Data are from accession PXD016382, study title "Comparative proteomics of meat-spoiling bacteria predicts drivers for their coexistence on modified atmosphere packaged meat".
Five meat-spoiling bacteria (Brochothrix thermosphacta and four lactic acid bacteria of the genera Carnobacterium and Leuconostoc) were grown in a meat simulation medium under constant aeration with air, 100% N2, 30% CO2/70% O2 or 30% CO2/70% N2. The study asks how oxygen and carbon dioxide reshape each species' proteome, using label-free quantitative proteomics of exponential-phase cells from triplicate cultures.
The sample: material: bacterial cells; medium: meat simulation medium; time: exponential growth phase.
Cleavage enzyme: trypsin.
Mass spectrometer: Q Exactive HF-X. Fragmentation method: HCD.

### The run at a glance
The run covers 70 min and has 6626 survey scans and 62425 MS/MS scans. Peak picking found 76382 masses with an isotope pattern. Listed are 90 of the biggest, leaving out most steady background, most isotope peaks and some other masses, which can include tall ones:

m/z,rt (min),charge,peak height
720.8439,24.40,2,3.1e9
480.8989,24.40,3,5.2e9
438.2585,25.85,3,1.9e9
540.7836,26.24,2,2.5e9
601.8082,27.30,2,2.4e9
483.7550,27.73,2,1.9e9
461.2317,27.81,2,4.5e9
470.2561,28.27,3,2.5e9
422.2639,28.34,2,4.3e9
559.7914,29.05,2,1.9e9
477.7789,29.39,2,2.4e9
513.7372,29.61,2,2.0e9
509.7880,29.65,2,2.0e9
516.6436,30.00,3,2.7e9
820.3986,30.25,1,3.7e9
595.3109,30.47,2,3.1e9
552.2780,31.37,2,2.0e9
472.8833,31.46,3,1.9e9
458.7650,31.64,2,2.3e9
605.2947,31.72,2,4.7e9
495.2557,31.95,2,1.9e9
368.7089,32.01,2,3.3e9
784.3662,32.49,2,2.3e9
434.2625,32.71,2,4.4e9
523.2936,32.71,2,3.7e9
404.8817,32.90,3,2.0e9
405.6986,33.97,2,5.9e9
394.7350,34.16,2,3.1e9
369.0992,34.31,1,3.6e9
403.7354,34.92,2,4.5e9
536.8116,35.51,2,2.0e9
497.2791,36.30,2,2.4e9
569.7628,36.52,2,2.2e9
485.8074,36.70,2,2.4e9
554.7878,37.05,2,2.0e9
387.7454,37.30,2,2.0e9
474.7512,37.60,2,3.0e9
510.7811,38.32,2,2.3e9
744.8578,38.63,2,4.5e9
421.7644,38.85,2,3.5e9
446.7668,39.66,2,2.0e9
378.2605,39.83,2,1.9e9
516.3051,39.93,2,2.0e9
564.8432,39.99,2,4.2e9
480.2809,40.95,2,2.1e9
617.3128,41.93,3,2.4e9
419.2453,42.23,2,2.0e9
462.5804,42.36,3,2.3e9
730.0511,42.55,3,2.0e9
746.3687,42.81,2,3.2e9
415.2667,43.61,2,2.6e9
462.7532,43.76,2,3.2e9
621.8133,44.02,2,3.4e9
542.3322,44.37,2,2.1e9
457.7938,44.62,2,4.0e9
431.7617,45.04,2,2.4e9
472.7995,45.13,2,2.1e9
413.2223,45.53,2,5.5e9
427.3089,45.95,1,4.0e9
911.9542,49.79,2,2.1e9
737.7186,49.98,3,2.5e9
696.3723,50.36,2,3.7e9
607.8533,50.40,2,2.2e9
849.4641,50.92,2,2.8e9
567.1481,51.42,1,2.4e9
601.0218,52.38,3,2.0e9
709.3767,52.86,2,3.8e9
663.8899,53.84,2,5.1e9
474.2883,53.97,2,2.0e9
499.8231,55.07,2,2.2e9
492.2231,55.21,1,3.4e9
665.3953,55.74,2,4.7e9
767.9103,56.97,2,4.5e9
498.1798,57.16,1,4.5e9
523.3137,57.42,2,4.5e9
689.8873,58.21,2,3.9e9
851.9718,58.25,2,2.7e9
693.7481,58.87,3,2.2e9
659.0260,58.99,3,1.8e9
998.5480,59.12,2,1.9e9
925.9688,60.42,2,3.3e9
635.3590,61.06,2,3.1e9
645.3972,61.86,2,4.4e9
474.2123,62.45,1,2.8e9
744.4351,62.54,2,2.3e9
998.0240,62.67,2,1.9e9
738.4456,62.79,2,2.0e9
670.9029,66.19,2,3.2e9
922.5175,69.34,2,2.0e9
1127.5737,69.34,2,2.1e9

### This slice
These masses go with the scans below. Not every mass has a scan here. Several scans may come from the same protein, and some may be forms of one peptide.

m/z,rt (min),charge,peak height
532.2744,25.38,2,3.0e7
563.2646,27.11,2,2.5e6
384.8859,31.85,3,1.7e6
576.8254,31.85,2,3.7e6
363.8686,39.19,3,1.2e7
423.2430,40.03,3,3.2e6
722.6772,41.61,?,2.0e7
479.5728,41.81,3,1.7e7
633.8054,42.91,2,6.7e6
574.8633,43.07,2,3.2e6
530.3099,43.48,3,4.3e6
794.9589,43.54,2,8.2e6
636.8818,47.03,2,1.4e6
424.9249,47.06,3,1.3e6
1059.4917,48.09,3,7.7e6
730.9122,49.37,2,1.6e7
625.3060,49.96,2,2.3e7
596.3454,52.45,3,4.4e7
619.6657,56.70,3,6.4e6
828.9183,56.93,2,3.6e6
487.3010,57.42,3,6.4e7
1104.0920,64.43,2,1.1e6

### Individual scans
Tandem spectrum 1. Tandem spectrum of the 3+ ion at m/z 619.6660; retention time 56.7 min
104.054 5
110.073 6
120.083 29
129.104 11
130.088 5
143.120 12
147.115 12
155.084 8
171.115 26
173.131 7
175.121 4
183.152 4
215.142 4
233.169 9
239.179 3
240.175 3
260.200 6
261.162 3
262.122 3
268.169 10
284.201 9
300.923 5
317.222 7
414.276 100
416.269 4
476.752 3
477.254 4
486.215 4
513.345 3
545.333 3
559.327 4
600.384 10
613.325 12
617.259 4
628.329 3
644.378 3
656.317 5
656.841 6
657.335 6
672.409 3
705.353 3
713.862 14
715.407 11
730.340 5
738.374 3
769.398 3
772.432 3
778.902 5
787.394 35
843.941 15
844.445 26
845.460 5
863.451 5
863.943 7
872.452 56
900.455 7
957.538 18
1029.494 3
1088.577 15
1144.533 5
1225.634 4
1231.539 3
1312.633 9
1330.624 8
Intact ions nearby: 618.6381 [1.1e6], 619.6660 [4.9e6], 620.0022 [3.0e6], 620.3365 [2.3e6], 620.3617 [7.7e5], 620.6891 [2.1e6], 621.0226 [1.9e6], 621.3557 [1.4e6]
Proposed peptide: IGLFNSHMLEDSVPGLK (0.99)
Annotation: 147.12 y1 +K; 260.20 y2 +L; 317.22 y3 +G; 414.28 y4 +P; 513.35 y5 +V; 600.38 y6 +S; 715.41 y7 +D; 844.45 y8 +E; 957.54 y9 +L; 1088.58 y10 +M; 1225.63 y11 +H; 613.33 y11^2+; 656.84 y12^2+ +S; 713.86 y13^2+ +N; 787.39 y14^2+ +F; 843.94 y15^2+ +L; 872.45 y16^2+ +G; 171.12 b2 +IG; 284.20 b3 +L; 900.46 b8; 129.10 y1-18; 130.09 y1-17; 705.35 y13-17^2+; 863.45 y16-18^2+; 863.94 y16-17^2+; 143.12 a2; 155.08 PG internal; 233.17 LF-28 internal; 261.16 LF internal; 262.12 FN internal; 268.17 PGL internal; 486.22 FNSH internal; 104.05 imm M; 110.07 imm H; 120.08 imm F

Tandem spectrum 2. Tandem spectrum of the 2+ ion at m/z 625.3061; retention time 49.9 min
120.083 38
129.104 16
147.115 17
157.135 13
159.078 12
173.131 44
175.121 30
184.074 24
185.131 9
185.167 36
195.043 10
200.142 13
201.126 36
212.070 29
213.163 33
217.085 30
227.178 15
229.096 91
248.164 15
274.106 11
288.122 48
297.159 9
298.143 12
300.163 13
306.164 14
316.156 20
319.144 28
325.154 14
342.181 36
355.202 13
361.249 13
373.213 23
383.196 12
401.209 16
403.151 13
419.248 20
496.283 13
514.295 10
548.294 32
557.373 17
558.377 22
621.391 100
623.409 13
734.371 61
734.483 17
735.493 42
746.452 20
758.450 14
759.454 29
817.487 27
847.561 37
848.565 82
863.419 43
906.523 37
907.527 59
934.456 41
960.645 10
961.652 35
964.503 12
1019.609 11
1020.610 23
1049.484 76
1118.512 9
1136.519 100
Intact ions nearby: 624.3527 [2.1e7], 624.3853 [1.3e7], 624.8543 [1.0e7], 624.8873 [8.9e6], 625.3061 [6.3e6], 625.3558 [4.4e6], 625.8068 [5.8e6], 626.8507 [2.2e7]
Proposed peptide: ISDAEWEIMR (0.99)
Annotation: 175.12 y1 +R; 306.16 y2 +M; 419.25 y3 +I; 548.29 y4 +E; 734.37 y5 +W; 863.42 y6 +E; 934.46 y7 +A; 1049.48 y8 +D; 1136.52 y9 +S; 201.13 b2 +IS; 316.16 b3 +D; 1118.51 y9-18; 298.14 b3-18; 173.13 a2; 274.11 SDA internal; 403.15 SDAE internal
Looks chimeric with: NNLFSNPVLTK, charge 2, m/z 623.85; its peaks: 147.12 y1; 229.10 b2; 248.16 y2; 342.18 b3; 361.25 y3; 557.37 y5; 758.45 y7

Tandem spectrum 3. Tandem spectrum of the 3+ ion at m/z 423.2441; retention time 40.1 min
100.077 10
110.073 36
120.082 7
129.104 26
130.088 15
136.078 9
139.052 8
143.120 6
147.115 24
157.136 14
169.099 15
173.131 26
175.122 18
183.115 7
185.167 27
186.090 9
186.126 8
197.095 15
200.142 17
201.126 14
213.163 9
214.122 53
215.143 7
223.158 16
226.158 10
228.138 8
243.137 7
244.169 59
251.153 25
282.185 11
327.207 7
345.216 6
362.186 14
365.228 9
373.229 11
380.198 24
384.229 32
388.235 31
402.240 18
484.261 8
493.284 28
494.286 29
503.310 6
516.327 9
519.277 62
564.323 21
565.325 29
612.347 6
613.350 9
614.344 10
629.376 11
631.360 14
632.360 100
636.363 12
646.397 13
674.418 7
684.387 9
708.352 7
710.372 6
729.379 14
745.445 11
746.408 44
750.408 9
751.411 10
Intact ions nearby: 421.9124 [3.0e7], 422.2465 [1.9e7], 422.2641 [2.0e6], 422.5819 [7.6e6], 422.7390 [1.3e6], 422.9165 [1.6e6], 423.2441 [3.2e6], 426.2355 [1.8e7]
Proposed peptide: none found

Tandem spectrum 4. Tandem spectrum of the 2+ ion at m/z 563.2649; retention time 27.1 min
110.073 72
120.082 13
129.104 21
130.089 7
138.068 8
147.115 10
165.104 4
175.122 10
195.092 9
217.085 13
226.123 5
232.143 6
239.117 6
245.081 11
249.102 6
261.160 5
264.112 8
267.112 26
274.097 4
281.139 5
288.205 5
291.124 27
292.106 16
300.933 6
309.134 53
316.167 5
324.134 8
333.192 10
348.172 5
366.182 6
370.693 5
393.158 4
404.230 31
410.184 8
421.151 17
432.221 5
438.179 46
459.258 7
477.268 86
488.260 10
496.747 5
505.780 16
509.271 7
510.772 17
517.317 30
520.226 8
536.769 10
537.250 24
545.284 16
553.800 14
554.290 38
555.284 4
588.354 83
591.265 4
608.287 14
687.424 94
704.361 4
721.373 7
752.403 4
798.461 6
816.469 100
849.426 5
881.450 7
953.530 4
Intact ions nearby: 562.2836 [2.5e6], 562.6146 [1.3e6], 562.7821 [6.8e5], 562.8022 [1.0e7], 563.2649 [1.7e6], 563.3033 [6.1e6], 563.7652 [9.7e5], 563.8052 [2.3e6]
Proposed peptide: no confident match

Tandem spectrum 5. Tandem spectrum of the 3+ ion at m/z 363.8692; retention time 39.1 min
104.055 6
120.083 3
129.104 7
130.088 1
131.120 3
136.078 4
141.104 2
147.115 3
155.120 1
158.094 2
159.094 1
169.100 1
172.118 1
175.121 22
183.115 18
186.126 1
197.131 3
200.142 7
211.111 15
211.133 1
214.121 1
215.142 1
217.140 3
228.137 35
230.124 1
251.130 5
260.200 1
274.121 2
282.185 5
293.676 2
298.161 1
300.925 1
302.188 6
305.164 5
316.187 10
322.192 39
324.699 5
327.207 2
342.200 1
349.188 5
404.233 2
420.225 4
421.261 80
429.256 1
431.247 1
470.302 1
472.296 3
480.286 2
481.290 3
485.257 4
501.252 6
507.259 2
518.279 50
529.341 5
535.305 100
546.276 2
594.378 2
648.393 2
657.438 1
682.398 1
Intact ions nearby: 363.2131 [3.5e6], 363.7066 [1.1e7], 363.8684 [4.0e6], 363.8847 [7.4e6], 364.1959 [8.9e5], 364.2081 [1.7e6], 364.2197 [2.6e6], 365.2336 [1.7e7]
Proposed peptide: MDWKPATIK (0.90)
Annotation: 147.12 y1 +K; 260.20 y2 +I; 529.34 y5 +PAT; 657.44 y6 +K; 130.09 y1-17; 172.12 y3-18^2+; 104.06 imm M; 159.09 imm W

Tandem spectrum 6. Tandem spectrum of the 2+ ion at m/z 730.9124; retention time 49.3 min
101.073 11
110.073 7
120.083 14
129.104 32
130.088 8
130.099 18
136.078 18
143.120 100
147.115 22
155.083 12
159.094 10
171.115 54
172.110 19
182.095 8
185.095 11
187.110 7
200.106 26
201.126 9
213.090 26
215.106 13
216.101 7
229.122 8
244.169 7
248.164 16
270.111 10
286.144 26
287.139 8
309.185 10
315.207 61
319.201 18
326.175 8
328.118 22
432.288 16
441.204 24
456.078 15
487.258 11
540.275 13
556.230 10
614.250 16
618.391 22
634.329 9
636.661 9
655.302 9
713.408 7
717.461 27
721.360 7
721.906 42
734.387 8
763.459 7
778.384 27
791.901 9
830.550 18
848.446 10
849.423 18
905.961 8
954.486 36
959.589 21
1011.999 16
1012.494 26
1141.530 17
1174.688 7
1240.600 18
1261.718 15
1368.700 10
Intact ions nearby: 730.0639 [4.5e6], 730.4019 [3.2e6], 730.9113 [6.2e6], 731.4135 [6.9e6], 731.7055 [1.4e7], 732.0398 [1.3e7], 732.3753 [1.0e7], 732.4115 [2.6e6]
Proposed peptide: QASSQEIVSVLATK (0.99)
Annotation: 147.12 y1 +K; 248.16 y2 +T; 319.20 y3 +A; 432.29 y4 +L; 618.39 y6 +SV; 717.46 y7 +V; 830.55 y8 +I; 959.59 y9 +E; 1174.69 y11 +SQ; 1261.72 y12 +S; 200.11 b2 +QA; 287.14 b3 +S; 129.10 y1-18; 130.09 y1-17; 182.10 b2-18; 270.11 b3-17; 614.25 b6-17; 101.07 a1; 172.11 a2; 721.91 p-18^2+
Looks chimeric with: AVDPDIDVKVEYAGSFGDPAK, charge 3, m/z 731.71; its peaks: 171.12 b2; 286.14 b3; 315.21 y3; 487.26 y5; 634.33 y6; 721.36 y7; 778.38 y8; 849.42 y9; 1012.49 y10; 1141.53 y11; 1240.60 y12; 1368.70 y13

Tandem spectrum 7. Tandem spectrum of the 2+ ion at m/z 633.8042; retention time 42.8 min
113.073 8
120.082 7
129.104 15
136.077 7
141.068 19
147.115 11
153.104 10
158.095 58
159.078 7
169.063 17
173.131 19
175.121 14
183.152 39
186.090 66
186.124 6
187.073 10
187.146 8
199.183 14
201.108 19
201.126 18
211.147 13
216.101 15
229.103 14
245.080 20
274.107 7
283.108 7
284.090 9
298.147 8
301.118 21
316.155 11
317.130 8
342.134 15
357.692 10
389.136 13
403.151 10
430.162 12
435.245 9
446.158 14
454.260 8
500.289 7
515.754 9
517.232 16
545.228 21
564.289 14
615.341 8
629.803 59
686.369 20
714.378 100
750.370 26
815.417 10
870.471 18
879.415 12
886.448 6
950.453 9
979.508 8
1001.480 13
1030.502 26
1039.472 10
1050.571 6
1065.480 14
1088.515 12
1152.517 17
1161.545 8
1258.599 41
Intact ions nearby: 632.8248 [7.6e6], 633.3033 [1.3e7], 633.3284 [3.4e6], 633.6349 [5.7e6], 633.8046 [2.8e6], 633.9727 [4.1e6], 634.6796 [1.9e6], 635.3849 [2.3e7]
Proposed peptide: ISDAEWEIM(ox)R at M+1 (0.99)
Annotation: 175.12 y1 +R; 435.25 y3 +IM(ox); 564.29 y4 +E; 750.37 y5 +W; 879.42 y6 +E; 950.45 y7 +A; 1065.48 y8 +D; 1152.52 y9 +S; 201.13 b2 +IS; 316.16 b3 +D; 158.10 y1-17; 500.29 y4-64; 686.37 y5-64; 815.42 y6-64; 886.45 y7-64; 1001.48 y8-64; 1088.52 y9-64; 298.15 b3-18; 173.13 a2; 274.11 SDA internal; 403.15 SDAE internal

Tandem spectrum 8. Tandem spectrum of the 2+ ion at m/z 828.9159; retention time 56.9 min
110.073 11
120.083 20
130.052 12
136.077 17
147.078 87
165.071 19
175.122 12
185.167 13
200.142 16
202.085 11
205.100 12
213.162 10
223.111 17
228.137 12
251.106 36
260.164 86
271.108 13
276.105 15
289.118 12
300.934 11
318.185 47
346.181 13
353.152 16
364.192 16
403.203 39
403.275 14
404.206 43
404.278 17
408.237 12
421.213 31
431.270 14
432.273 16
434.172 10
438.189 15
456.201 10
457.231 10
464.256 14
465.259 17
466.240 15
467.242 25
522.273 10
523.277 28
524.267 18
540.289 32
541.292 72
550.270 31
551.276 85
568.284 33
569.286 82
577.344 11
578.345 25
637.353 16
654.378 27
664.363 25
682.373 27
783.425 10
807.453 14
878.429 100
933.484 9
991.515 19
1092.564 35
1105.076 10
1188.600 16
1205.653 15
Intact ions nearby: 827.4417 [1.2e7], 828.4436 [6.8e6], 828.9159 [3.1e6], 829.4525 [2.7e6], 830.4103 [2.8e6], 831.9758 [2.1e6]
Proposed peptide: SNSYLTLPEGFIC(cam)R (0.99)
Annotation: 175.12 y1 +R; 878.43 y7; 991.52 y8 +L; 1092.56 y9 +T; 1205.65 y10 +L; 202.09 b2 +SN; 289.12 b3 +S; 271.11 b3-18; 434.17 b4-18; 120.08 imm F; 136.08 imm Y

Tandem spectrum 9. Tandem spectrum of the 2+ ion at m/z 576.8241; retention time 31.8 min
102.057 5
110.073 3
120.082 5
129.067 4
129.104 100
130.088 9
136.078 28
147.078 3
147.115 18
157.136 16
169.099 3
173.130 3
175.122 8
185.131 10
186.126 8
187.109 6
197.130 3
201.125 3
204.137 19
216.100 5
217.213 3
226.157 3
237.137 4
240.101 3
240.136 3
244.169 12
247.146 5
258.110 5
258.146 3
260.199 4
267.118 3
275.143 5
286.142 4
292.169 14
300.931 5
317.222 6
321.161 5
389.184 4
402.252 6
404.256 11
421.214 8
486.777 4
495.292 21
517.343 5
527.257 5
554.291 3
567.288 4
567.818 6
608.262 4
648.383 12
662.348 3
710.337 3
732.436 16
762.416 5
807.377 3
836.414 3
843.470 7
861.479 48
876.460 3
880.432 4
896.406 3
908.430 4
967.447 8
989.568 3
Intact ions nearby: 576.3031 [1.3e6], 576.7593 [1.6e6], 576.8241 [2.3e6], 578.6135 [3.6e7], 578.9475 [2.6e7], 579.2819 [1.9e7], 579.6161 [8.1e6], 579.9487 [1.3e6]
Proposed peptide: YKESQLSIGK (0.99)
Annotation: 147.12 y1 +K; 204.14 y2 +G; 317.22 y3 +I; 404.26 y4 +S; 517.34 y5 +L; 732.44 y7 +SQ; 861.48 y8 +E; 989.57 y9 +K; 495.29 y9^2+; 292.17 b2 +YK; 421.21 b3 +E; 129.10 y1-18; 130.09 y1-17; 186.13 y2-18; 187.11 y2-17; 843.47 y8-18; 486.78 y9-17^2+; 275.14 b2-17; 567.82 p-18^2+; 173.13 LS-28 internal; 201.13 LS internal; 216.10 SQ internal; 240.14 KE-18 internal; 258.15 KE internal; 102.06 imm E; 136.08 imm Y

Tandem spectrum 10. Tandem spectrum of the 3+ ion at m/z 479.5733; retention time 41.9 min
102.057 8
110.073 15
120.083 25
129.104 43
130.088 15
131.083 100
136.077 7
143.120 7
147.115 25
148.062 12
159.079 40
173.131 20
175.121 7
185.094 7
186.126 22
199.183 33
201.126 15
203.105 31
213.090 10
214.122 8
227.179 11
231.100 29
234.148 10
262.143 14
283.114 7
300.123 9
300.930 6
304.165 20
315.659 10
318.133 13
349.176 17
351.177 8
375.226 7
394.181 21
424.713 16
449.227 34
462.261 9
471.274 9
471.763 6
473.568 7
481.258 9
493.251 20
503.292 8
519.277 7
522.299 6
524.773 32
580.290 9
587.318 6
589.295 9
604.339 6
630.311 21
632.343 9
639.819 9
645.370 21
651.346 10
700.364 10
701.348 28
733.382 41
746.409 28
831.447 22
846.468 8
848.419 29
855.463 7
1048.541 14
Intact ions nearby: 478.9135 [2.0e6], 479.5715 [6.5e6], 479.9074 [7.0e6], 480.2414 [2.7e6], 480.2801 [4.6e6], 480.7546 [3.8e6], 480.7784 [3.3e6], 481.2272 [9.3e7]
Proposed peptide: SATESLFAHVC(cam)SK (0.99)
Annotation: 147.12 y1 +K; 234.15 y2 +S; 394.18 y3 +C(cam); 493.25 y4 +V; 630.31 y5 +H; 315.66 y5^2+; 701.35 y6 +A; 351.18 y6^2+; 848.42 y7 +F; 424.71 y7^2+; 481.26 y8^2+ +L; 1048.54 y9 +S; 524.77 y9^2+; 589.30 y10^2+ +E; 639.82 y11^2+ +T; 159.08 b2 +SA; 129.10 y1-18; 130.09 y1-17; 580.29 y10-18^2+; 131.08 a2; 473.57 p-18^3+; 173.13 SL-28 internal; 201.13 SL internal; 203.11 TE-28 internal; 213.09 TE-18 internal; 231.10 TE internal; 300.12 TES-18 internal; 318.13 TES internal; 102.06 imm E; 110.07 imm H; 120.08 imm F

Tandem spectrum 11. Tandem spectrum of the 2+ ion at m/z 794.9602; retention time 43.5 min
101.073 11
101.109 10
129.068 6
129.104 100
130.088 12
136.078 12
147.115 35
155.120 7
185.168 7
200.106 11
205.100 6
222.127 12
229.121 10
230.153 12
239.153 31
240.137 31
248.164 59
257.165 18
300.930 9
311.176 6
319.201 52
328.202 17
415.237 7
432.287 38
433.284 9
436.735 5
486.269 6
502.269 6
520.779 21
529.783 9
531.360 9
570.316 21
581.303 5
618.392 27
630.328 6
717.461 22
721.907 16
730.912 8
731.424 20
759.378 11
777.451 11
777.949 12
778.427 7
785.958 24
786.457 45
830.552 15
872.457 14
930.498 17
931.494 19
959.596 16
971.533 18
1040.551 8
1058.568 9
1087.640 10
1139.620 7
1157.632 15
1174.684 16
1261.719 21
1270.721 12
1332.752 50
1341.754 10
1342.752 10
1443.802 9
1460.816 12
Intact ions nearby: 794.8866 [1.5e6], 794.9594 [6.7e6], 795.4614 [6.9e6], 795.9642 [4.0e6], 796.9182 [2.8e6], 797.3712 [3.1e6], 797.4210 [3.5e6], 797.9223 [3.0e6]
Compared with scan 6, the neutral mass is about 128.10 Da heavier. The peaks in common include that scan's y3, y4, y6, y7, y8, y9, y11 and y12. Shifted by that mass: that scan's b2 to 328.20 (b3 here), b3 to 415.24 (b4 here).
Proposed peptide: KQASSQEIVSVLATK (0.99)
Annotation: 147.12 y1 +K; 248.16 y2 +T; 319.20 y3 +A; 432.29 y4 +L; 531.36 y5 +V; 618.39 y6 +S; 717.46 y7 +V; 830.55 y8 +I; 959.60 y9 +E; 1087.64 y10 +Q; 1174.68 y11 +S; 1261.72 y12 +S; 1332.75 y13 +A; 1460.82 y14 +Q; 730.91 y14^2+; 257.17 b2 +KQ; 328.20 b3 +A; 415.24 b4 +S; 502.27 b5 +S; 630.33 b6 +Q; 759.38 b7 +E; 872.46 b8 +I; 436.74 b8^2+; 971.53 b9 +V; 486.27 b9^2+; 1058.57 b10 +S; 529.78 b10^2+; 1157.63 b11 +V; 1270.72 b12 +L; 1341.75 b13 +A; 721.91 b14^2+ +T; 129.10 y1-18; 130.09 y1-17; 230.15 y2-18; 1443.80 y14-17; 239.15 b2-18; 240.14 b2-17; 311.18 b3-17; 1040.55 b10-18; 520.78 b10-18^2+; 1139.62 b11-18; 570.32 b11-18^2+; 101.11 a1; 785.96 p-18^2+; 200.11 QA internal; 101.07 imm Q; 1342.75 b13 iso1

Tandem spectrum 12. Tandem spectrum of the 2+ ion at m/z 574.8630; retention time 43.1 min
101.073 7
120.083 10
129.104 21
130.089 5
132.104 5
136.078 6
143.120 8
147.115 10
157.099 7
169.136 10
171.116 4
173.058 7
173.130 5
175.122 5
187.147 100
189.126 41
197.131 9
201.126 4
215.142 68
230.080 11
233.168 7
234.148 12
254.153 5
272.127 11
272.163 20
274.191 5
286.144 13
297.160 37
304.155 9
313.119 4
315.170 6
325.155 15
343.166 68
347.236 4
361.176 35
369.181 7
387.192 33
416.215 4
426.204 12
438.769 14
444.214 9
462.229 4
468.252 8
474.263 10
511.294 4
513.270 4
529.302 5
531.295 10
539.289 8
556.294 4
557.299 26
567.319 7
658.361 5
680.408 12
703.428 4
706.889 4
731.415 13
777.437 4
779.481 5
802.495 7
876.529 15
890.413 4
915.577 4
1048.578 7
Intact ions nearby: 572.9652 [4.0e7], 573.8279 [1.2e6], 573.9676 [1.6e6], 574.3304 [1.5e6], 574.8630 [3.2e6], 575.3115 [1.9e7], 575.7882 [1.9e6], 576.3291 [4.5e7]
Proposed peptide: KGYQLIVISK (0.90)
Annotation: 147.12 y1 +K; 234.15 y2 +S; 347.24 y3 +I; 703.43 b6; 802.50 b7 +V; 915.58 b8 +I; 129.10 y1-18; 130.09 y1-17; 101.07 imm Q; 136.08 imm Y

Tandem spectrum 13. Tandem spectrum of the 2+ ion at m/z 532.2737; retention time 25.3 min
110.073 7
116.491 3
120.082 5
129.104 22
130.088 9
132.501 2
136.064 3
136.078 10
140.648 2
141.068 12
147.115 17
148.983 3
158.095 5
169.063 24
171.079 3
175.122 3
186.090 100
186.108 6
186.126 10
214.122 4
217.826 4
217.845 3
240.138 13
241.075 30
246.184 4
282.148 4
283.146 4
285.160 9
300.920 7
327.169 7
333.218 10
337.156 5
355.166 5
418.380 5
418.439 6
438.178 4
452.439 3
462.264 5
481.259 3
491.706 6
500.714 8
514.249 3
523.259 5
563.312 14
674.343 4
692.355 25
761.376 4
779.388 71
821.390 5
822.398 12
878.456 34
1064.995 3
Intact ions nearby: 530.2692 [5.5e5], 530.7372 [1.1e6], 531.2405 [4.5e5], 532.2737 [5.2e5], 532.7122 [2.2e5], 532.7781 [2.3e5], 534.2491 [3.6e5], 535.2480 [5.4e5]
Proposed peptide: ANVSETESVK (0.99)
Annotation: 147.12 y1 +K; 246.18 y2 +V; 333.22 y3 +S; 462.26 y4 +E; 563.31 y5 +T; 692.36 y6 +E; 779.39 y7 +S; 878.46 y8 +V; 186.09 b2 +AN; 285.16 b3 +V; 129.10 y1-18; 130.09 y1-17; 674.34 y6-18; 761.38 y7-18; 169.06 b2-17; 355.17 b4-17; 158.10 a2; 186.13 NV-28 internal; 214.12 NV internal

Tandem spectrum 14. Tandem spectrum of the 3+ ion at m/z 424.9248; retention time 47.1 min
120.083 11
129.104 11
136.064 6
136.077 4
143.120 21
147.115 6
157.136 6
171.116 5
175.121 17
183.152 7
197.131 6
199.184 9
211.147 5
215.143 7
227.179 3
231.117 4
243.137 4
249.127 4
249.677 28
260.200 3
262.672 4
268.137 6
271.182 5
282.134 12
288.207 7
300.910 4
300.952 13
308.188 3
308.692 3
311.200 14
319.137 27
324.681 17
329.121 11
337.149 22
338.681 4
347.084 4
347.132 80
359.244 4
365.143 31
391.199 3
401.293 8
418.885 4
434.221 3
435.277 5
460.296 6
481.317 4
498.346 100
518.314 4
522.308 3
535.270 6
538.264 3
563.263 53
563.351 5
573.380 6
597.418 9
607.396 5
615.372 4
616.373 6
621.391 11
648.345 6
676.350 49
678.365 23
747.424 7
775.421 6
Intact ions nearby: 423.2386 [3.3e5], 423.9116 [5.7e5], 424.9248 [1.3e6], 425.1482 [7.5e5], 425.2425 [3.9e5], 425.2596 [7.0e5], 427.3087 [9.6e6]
Proposed peptide: YRNEIVPLLR (0.99)
Annotation: 175.12 y1 +R; 288.21 y2 +L; 401.29 y3 +L; 498.35 y4 +P; 249.68 y4^2+; 597.42 y5 +V; 434.22 b3 +YRN; 563.26 b4 +E; 282.13 b4^2+; 676.35 b5 +I; 338.68 b5^2+; 775.42 b6 +V; 271.18 y2-17; 481.32 y4-17; 535.27 a4; 747.42 a6; 136.08 imm Y

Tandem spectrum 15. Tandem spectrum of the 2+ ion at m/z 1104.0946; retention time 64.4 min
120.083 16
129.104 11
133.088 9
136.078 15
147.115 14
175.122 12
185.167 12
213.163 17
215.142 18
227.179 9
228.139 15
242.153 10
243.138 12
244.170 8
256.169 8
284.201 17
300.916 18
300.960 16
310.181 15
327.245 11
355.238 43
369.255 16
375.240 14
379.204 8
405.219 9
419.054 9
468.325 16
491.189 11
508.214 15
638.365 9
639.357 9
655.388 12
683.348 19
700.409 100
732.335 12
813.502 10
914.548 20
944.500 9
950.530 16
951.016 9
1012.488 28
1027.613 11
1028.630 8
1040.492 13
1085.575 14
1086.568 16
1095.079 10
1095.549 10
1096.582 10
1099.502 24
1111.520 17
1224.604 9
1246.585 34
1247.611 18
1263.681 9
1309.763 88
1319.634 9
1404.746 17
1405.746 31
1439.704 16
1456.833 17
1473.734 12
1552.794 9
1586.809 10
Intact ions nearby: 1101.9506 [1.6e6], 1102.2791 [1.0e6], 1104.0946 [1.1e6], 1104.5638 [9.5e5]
Proposed peptide: QVVSQLLSQLADQNPFEYK (0.90)
Annotation: 147.12 y1 +K; 310.18 y2 +Y; 683.35 y5 +PFE; 1040.49 y8 +DQN; 1111.52 y9 +A; 1224.60 y10 +L; 1439.70 y12 +SQ; 1552.79 y13 +L; 228.14 b2 +QV; 655.39 b6; 129.10 y1-18; 638.37 b6-17; 1095.08 p-18^2+; 120.08 imm F; 136.08 imm Y

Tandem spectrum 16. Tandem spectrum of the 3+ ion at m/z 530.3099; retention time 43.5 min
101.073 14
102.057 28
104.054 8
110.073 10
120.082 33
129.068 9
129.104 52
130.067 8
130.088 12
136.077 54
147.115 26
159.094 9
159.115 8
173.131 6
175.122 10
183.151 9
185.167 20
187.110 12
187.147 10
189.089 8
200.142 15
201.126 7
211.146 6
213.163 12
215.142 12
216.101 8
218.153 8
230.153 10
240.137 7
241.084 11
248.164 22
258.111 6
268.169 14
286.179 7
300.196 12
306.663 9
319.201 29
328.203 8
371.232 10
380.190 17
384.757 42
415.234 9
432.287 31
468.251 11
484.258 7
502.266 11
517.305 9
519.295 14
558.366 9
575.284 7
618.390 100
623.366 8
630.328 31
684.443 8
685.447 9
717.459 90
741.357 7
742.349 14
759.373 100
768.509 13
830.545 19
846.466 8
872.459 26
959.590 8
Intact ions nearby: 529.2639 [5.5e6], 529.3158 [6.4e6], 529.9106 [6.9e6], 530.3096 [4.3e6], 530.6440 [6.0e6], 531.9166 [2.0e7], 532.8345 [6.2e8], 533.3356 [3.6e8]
Same neutral mass as scan 11, at another charge and at about the same time. Shared peaks include scan 11's y1, y2, y3, y4, y6, y7, y8 and y9.
Proposed peptide: KQASSQEIVSVLATK (0.99)
Annotation: 147.12 y1 +K; 248.16 y2 +T; 319.20 y3 +A; 432.29 y4 +L; 618.39 y6 +SV; 717.46 y7 +V; 830.55 y8 +I; 959.59 y9 +E; 328.20 b3 +KQA; 415.23 b4 +S; 502.27 b5 +S; 630.33 b6 +Q; 759.37 b7 +E; 380.19 b7^2+; 872.46 b8 +I; 129.10 y1-18; 130.09 y1-17; 230.15 y2-18; 240.14 b2-17; 120.08 b2-18^2+; 484.26 b5-18; 306.66 b6-18^2+; 741.36 b7-18; 742.35 b7-17; 159.12 VS-28 internal; 185.17 IV-28 internal; 187.11 VS internal; 213.16 IV internal; 216.10 SQ internal; 258.11 QE internal; 268.17 VSV-18 internal; 286.18 VSV internal; 300.20 IVS internal; 371.23 SVLA internal; 101.07 imm Q; 102.06 imm E

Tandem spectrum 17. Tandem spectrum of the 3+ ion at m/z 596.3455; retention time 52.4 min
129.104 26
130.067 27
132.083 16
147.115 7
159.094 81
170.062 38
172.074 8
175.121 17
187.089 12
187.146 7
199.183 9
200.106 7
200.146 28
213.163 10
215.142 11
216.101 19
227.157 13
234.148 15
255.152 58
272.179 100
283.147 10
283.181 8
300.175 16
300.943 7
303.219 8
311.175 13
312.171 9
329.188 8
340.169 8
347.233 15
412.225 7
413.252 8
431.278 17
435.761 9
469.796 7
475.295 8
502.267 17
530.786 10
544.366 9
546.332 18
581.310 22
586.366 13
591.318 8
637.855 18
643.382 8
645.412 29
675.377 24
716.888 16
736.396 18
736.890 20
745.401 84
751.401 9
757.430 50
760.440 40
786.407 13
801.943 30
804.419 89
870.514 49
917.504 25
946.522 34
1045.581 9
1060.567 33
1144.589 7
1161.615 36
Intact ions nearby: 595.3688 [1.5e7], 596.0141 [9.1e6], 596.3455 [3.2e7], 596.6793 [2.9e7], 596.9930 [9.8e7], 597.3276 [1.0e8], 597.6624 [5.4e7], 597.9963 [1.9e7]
Proposed peptide: KVGSTIGNLIEEAQLSK (0.99)
Annotation: 147.12 y1 +K; 234.15 y2 +S; 347.23 y3 +L; 475.30 y4 +Q; 546.33 y5 +A; 675.38 y6 +E; 804.42 y7 +E; 917.50 y8 +I; 586.37 b6; 643.38 b7 +G; 757.43 b8 +N; 870.51 b9 +L; 435.76 b9^2+; 129.10 y1-18; 329.19 y6-18^2+; 786.41 y7-18
Looks chimeric with: WLGGTLTNWDTIQKR, charge 3, m/z 596.99; its peaks: 175.12 y1; 300.18 b2; 303.22 y2; 431.28 y3; 544.37 y4; 645.41 y5; 760.44 y6; 946.52 y7; 1060.57 y8; 1161.62 y9

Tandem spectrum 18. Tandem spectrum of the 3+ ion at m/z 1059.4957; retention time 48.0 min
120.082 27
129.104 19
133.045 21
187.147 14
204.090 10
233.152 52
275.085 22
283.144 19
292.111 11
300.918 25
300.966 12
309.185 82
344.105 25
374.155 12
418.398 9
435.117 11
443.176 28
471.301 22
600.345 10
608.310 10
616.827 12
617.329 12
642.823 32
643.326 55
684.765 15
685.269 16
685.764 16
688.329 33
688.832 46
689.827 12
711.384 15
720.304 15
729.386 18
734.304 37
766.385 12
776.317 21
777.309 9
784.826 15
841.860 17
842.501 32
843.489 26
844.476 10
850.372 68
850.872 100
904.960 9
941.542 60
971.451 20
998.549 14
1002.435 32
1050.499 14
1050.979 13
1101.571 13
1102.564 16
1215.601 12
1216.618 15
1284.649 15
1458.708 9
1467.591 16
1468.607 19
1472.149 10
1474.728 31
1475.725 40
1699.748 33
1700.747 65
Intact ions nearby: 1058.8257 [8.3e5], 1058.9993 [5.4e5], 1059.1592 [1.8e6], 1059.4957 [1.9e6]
Proposed peptide: KATAVEEIVC(cam)NC(cam)VPGQ(deam)C(cam)EC(cam)KEHQNVTI at M+2 (0.65); else KATAVEEIVC(cam)NC(cam)VPGQC(cam)EC(cam)KEHQN(deam)VTI at M+2 (0.20); else KATAVEEIVC(cam)NC(cam)VPGQC(cam)EC(cam)KEHQ(deam)NVTI at M+2 (0.05)
Annotation, taking the likeliest candidate: 233.15 y2 +TI; 711.38 y6; 1700.75 y14; 850.87 y14^2+; 471.30 b5; 600.35 b6 +E; 729.39 b7 +E; 941.54 b9 +IV; 1101.57 b10 +C(cam); 1215.60 b11 +N; 608.31 b11^2+; 688.33 b12^2+ +C(cam); 1474.73 b13 +V; 841.86 y14-18^2+; 374.16 VC(cam)N internal; 435.12 C(cam)NC(cam) internal; 133.05 imm C(cam); 688.83 b12^2+ iso1; 1475.73 b13 iso1

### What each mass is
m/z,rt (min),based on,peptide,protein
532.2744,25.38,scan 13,ANVSETESVK,CopY/TcrY family copper transport repressor (A0AAW9JX34)
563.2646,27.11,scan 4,unknown,-
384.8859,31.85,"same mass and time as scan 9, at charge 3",YKESQLSIGK,tilS
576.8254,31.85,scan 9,YKESQLSIGK,tilS
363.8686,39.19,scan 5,MDWKPATIK,CopY/TcrY family copper transport repressor (A0AAW9JX34)
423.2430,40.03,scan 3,unknown,-
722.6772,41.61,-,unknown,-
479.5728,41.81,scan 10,SATESLFAHVC(cam)SK,CopY/TcrY family copper transport repressor (A0AAW9JX34)
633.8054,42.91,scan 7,ISDAEWEIM(ox)R at M+1,CopY/TcrY family copper transport repressor (A0AAW9JX34)
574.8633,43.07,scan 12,KGYQLIVISK,tilS
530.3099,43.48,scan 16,KQASSQEIVSVLATK,CopY/TcrY family copper transport repressor (A0AAW9JX34)
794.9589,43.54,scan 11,KQASSQEIVSVLATK,CopY/TcrY family copper transport repressor (A0AAW9JX34)
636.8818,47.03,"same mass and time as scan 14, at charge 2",YRNEIVPLLR,tilS
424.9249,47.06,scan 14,YRNEIVPLLR,tilS
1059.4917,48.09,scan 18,KATAVEEIVC(cam)NC(cam)VPGQ(deam)C(cam)EC(cam)KEHQNVTI at M+2 (uncertain),CopY/TcrY family copper transport repressor (A0AAW9JX34)
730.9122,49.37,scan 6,QASSQEIVSVLATK,CopY/TcrY family copper transport repressor (A0AAW9JX34)
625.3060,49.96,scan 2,ISDAEWEIMR,CopY/TcrY family copper transport repressor (A0AAW9JX34)
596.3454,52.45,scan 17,KVGSTIGNLIEEAQLSK,CopY/TcrY family copper transport repressor (A0AAW9JX34)
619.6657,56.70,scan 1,IGLFNSHMLEDSVPGLK,tilS
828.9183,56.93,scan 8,SNSYLTLPEGFIC(cam)R,tilS
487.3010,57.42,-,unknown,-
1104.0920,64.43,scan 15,QVVSQLLSQLADQNPFEYK,tilS

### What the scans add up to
- Scans 1, 8, 9, 12, 14 and 15: 6 peptides of tRNA(Ile)-lysidine synthase (tilS, A0AAW9JWH2). These scans cover residues 200-209, 270-288, 304-327, 356-372 and 440-449 of its 466 residues.
- Scans 2, 5, 6, 7, 10, 11, 13, 16, 17 and 18: 8 peptides of CopY/TcrY family copper transport repressor (RAK27_05980, A0AAW9JX34). These scans cover residues 9-18, 24-47, 72-111 and 125-151 of its 151 residues.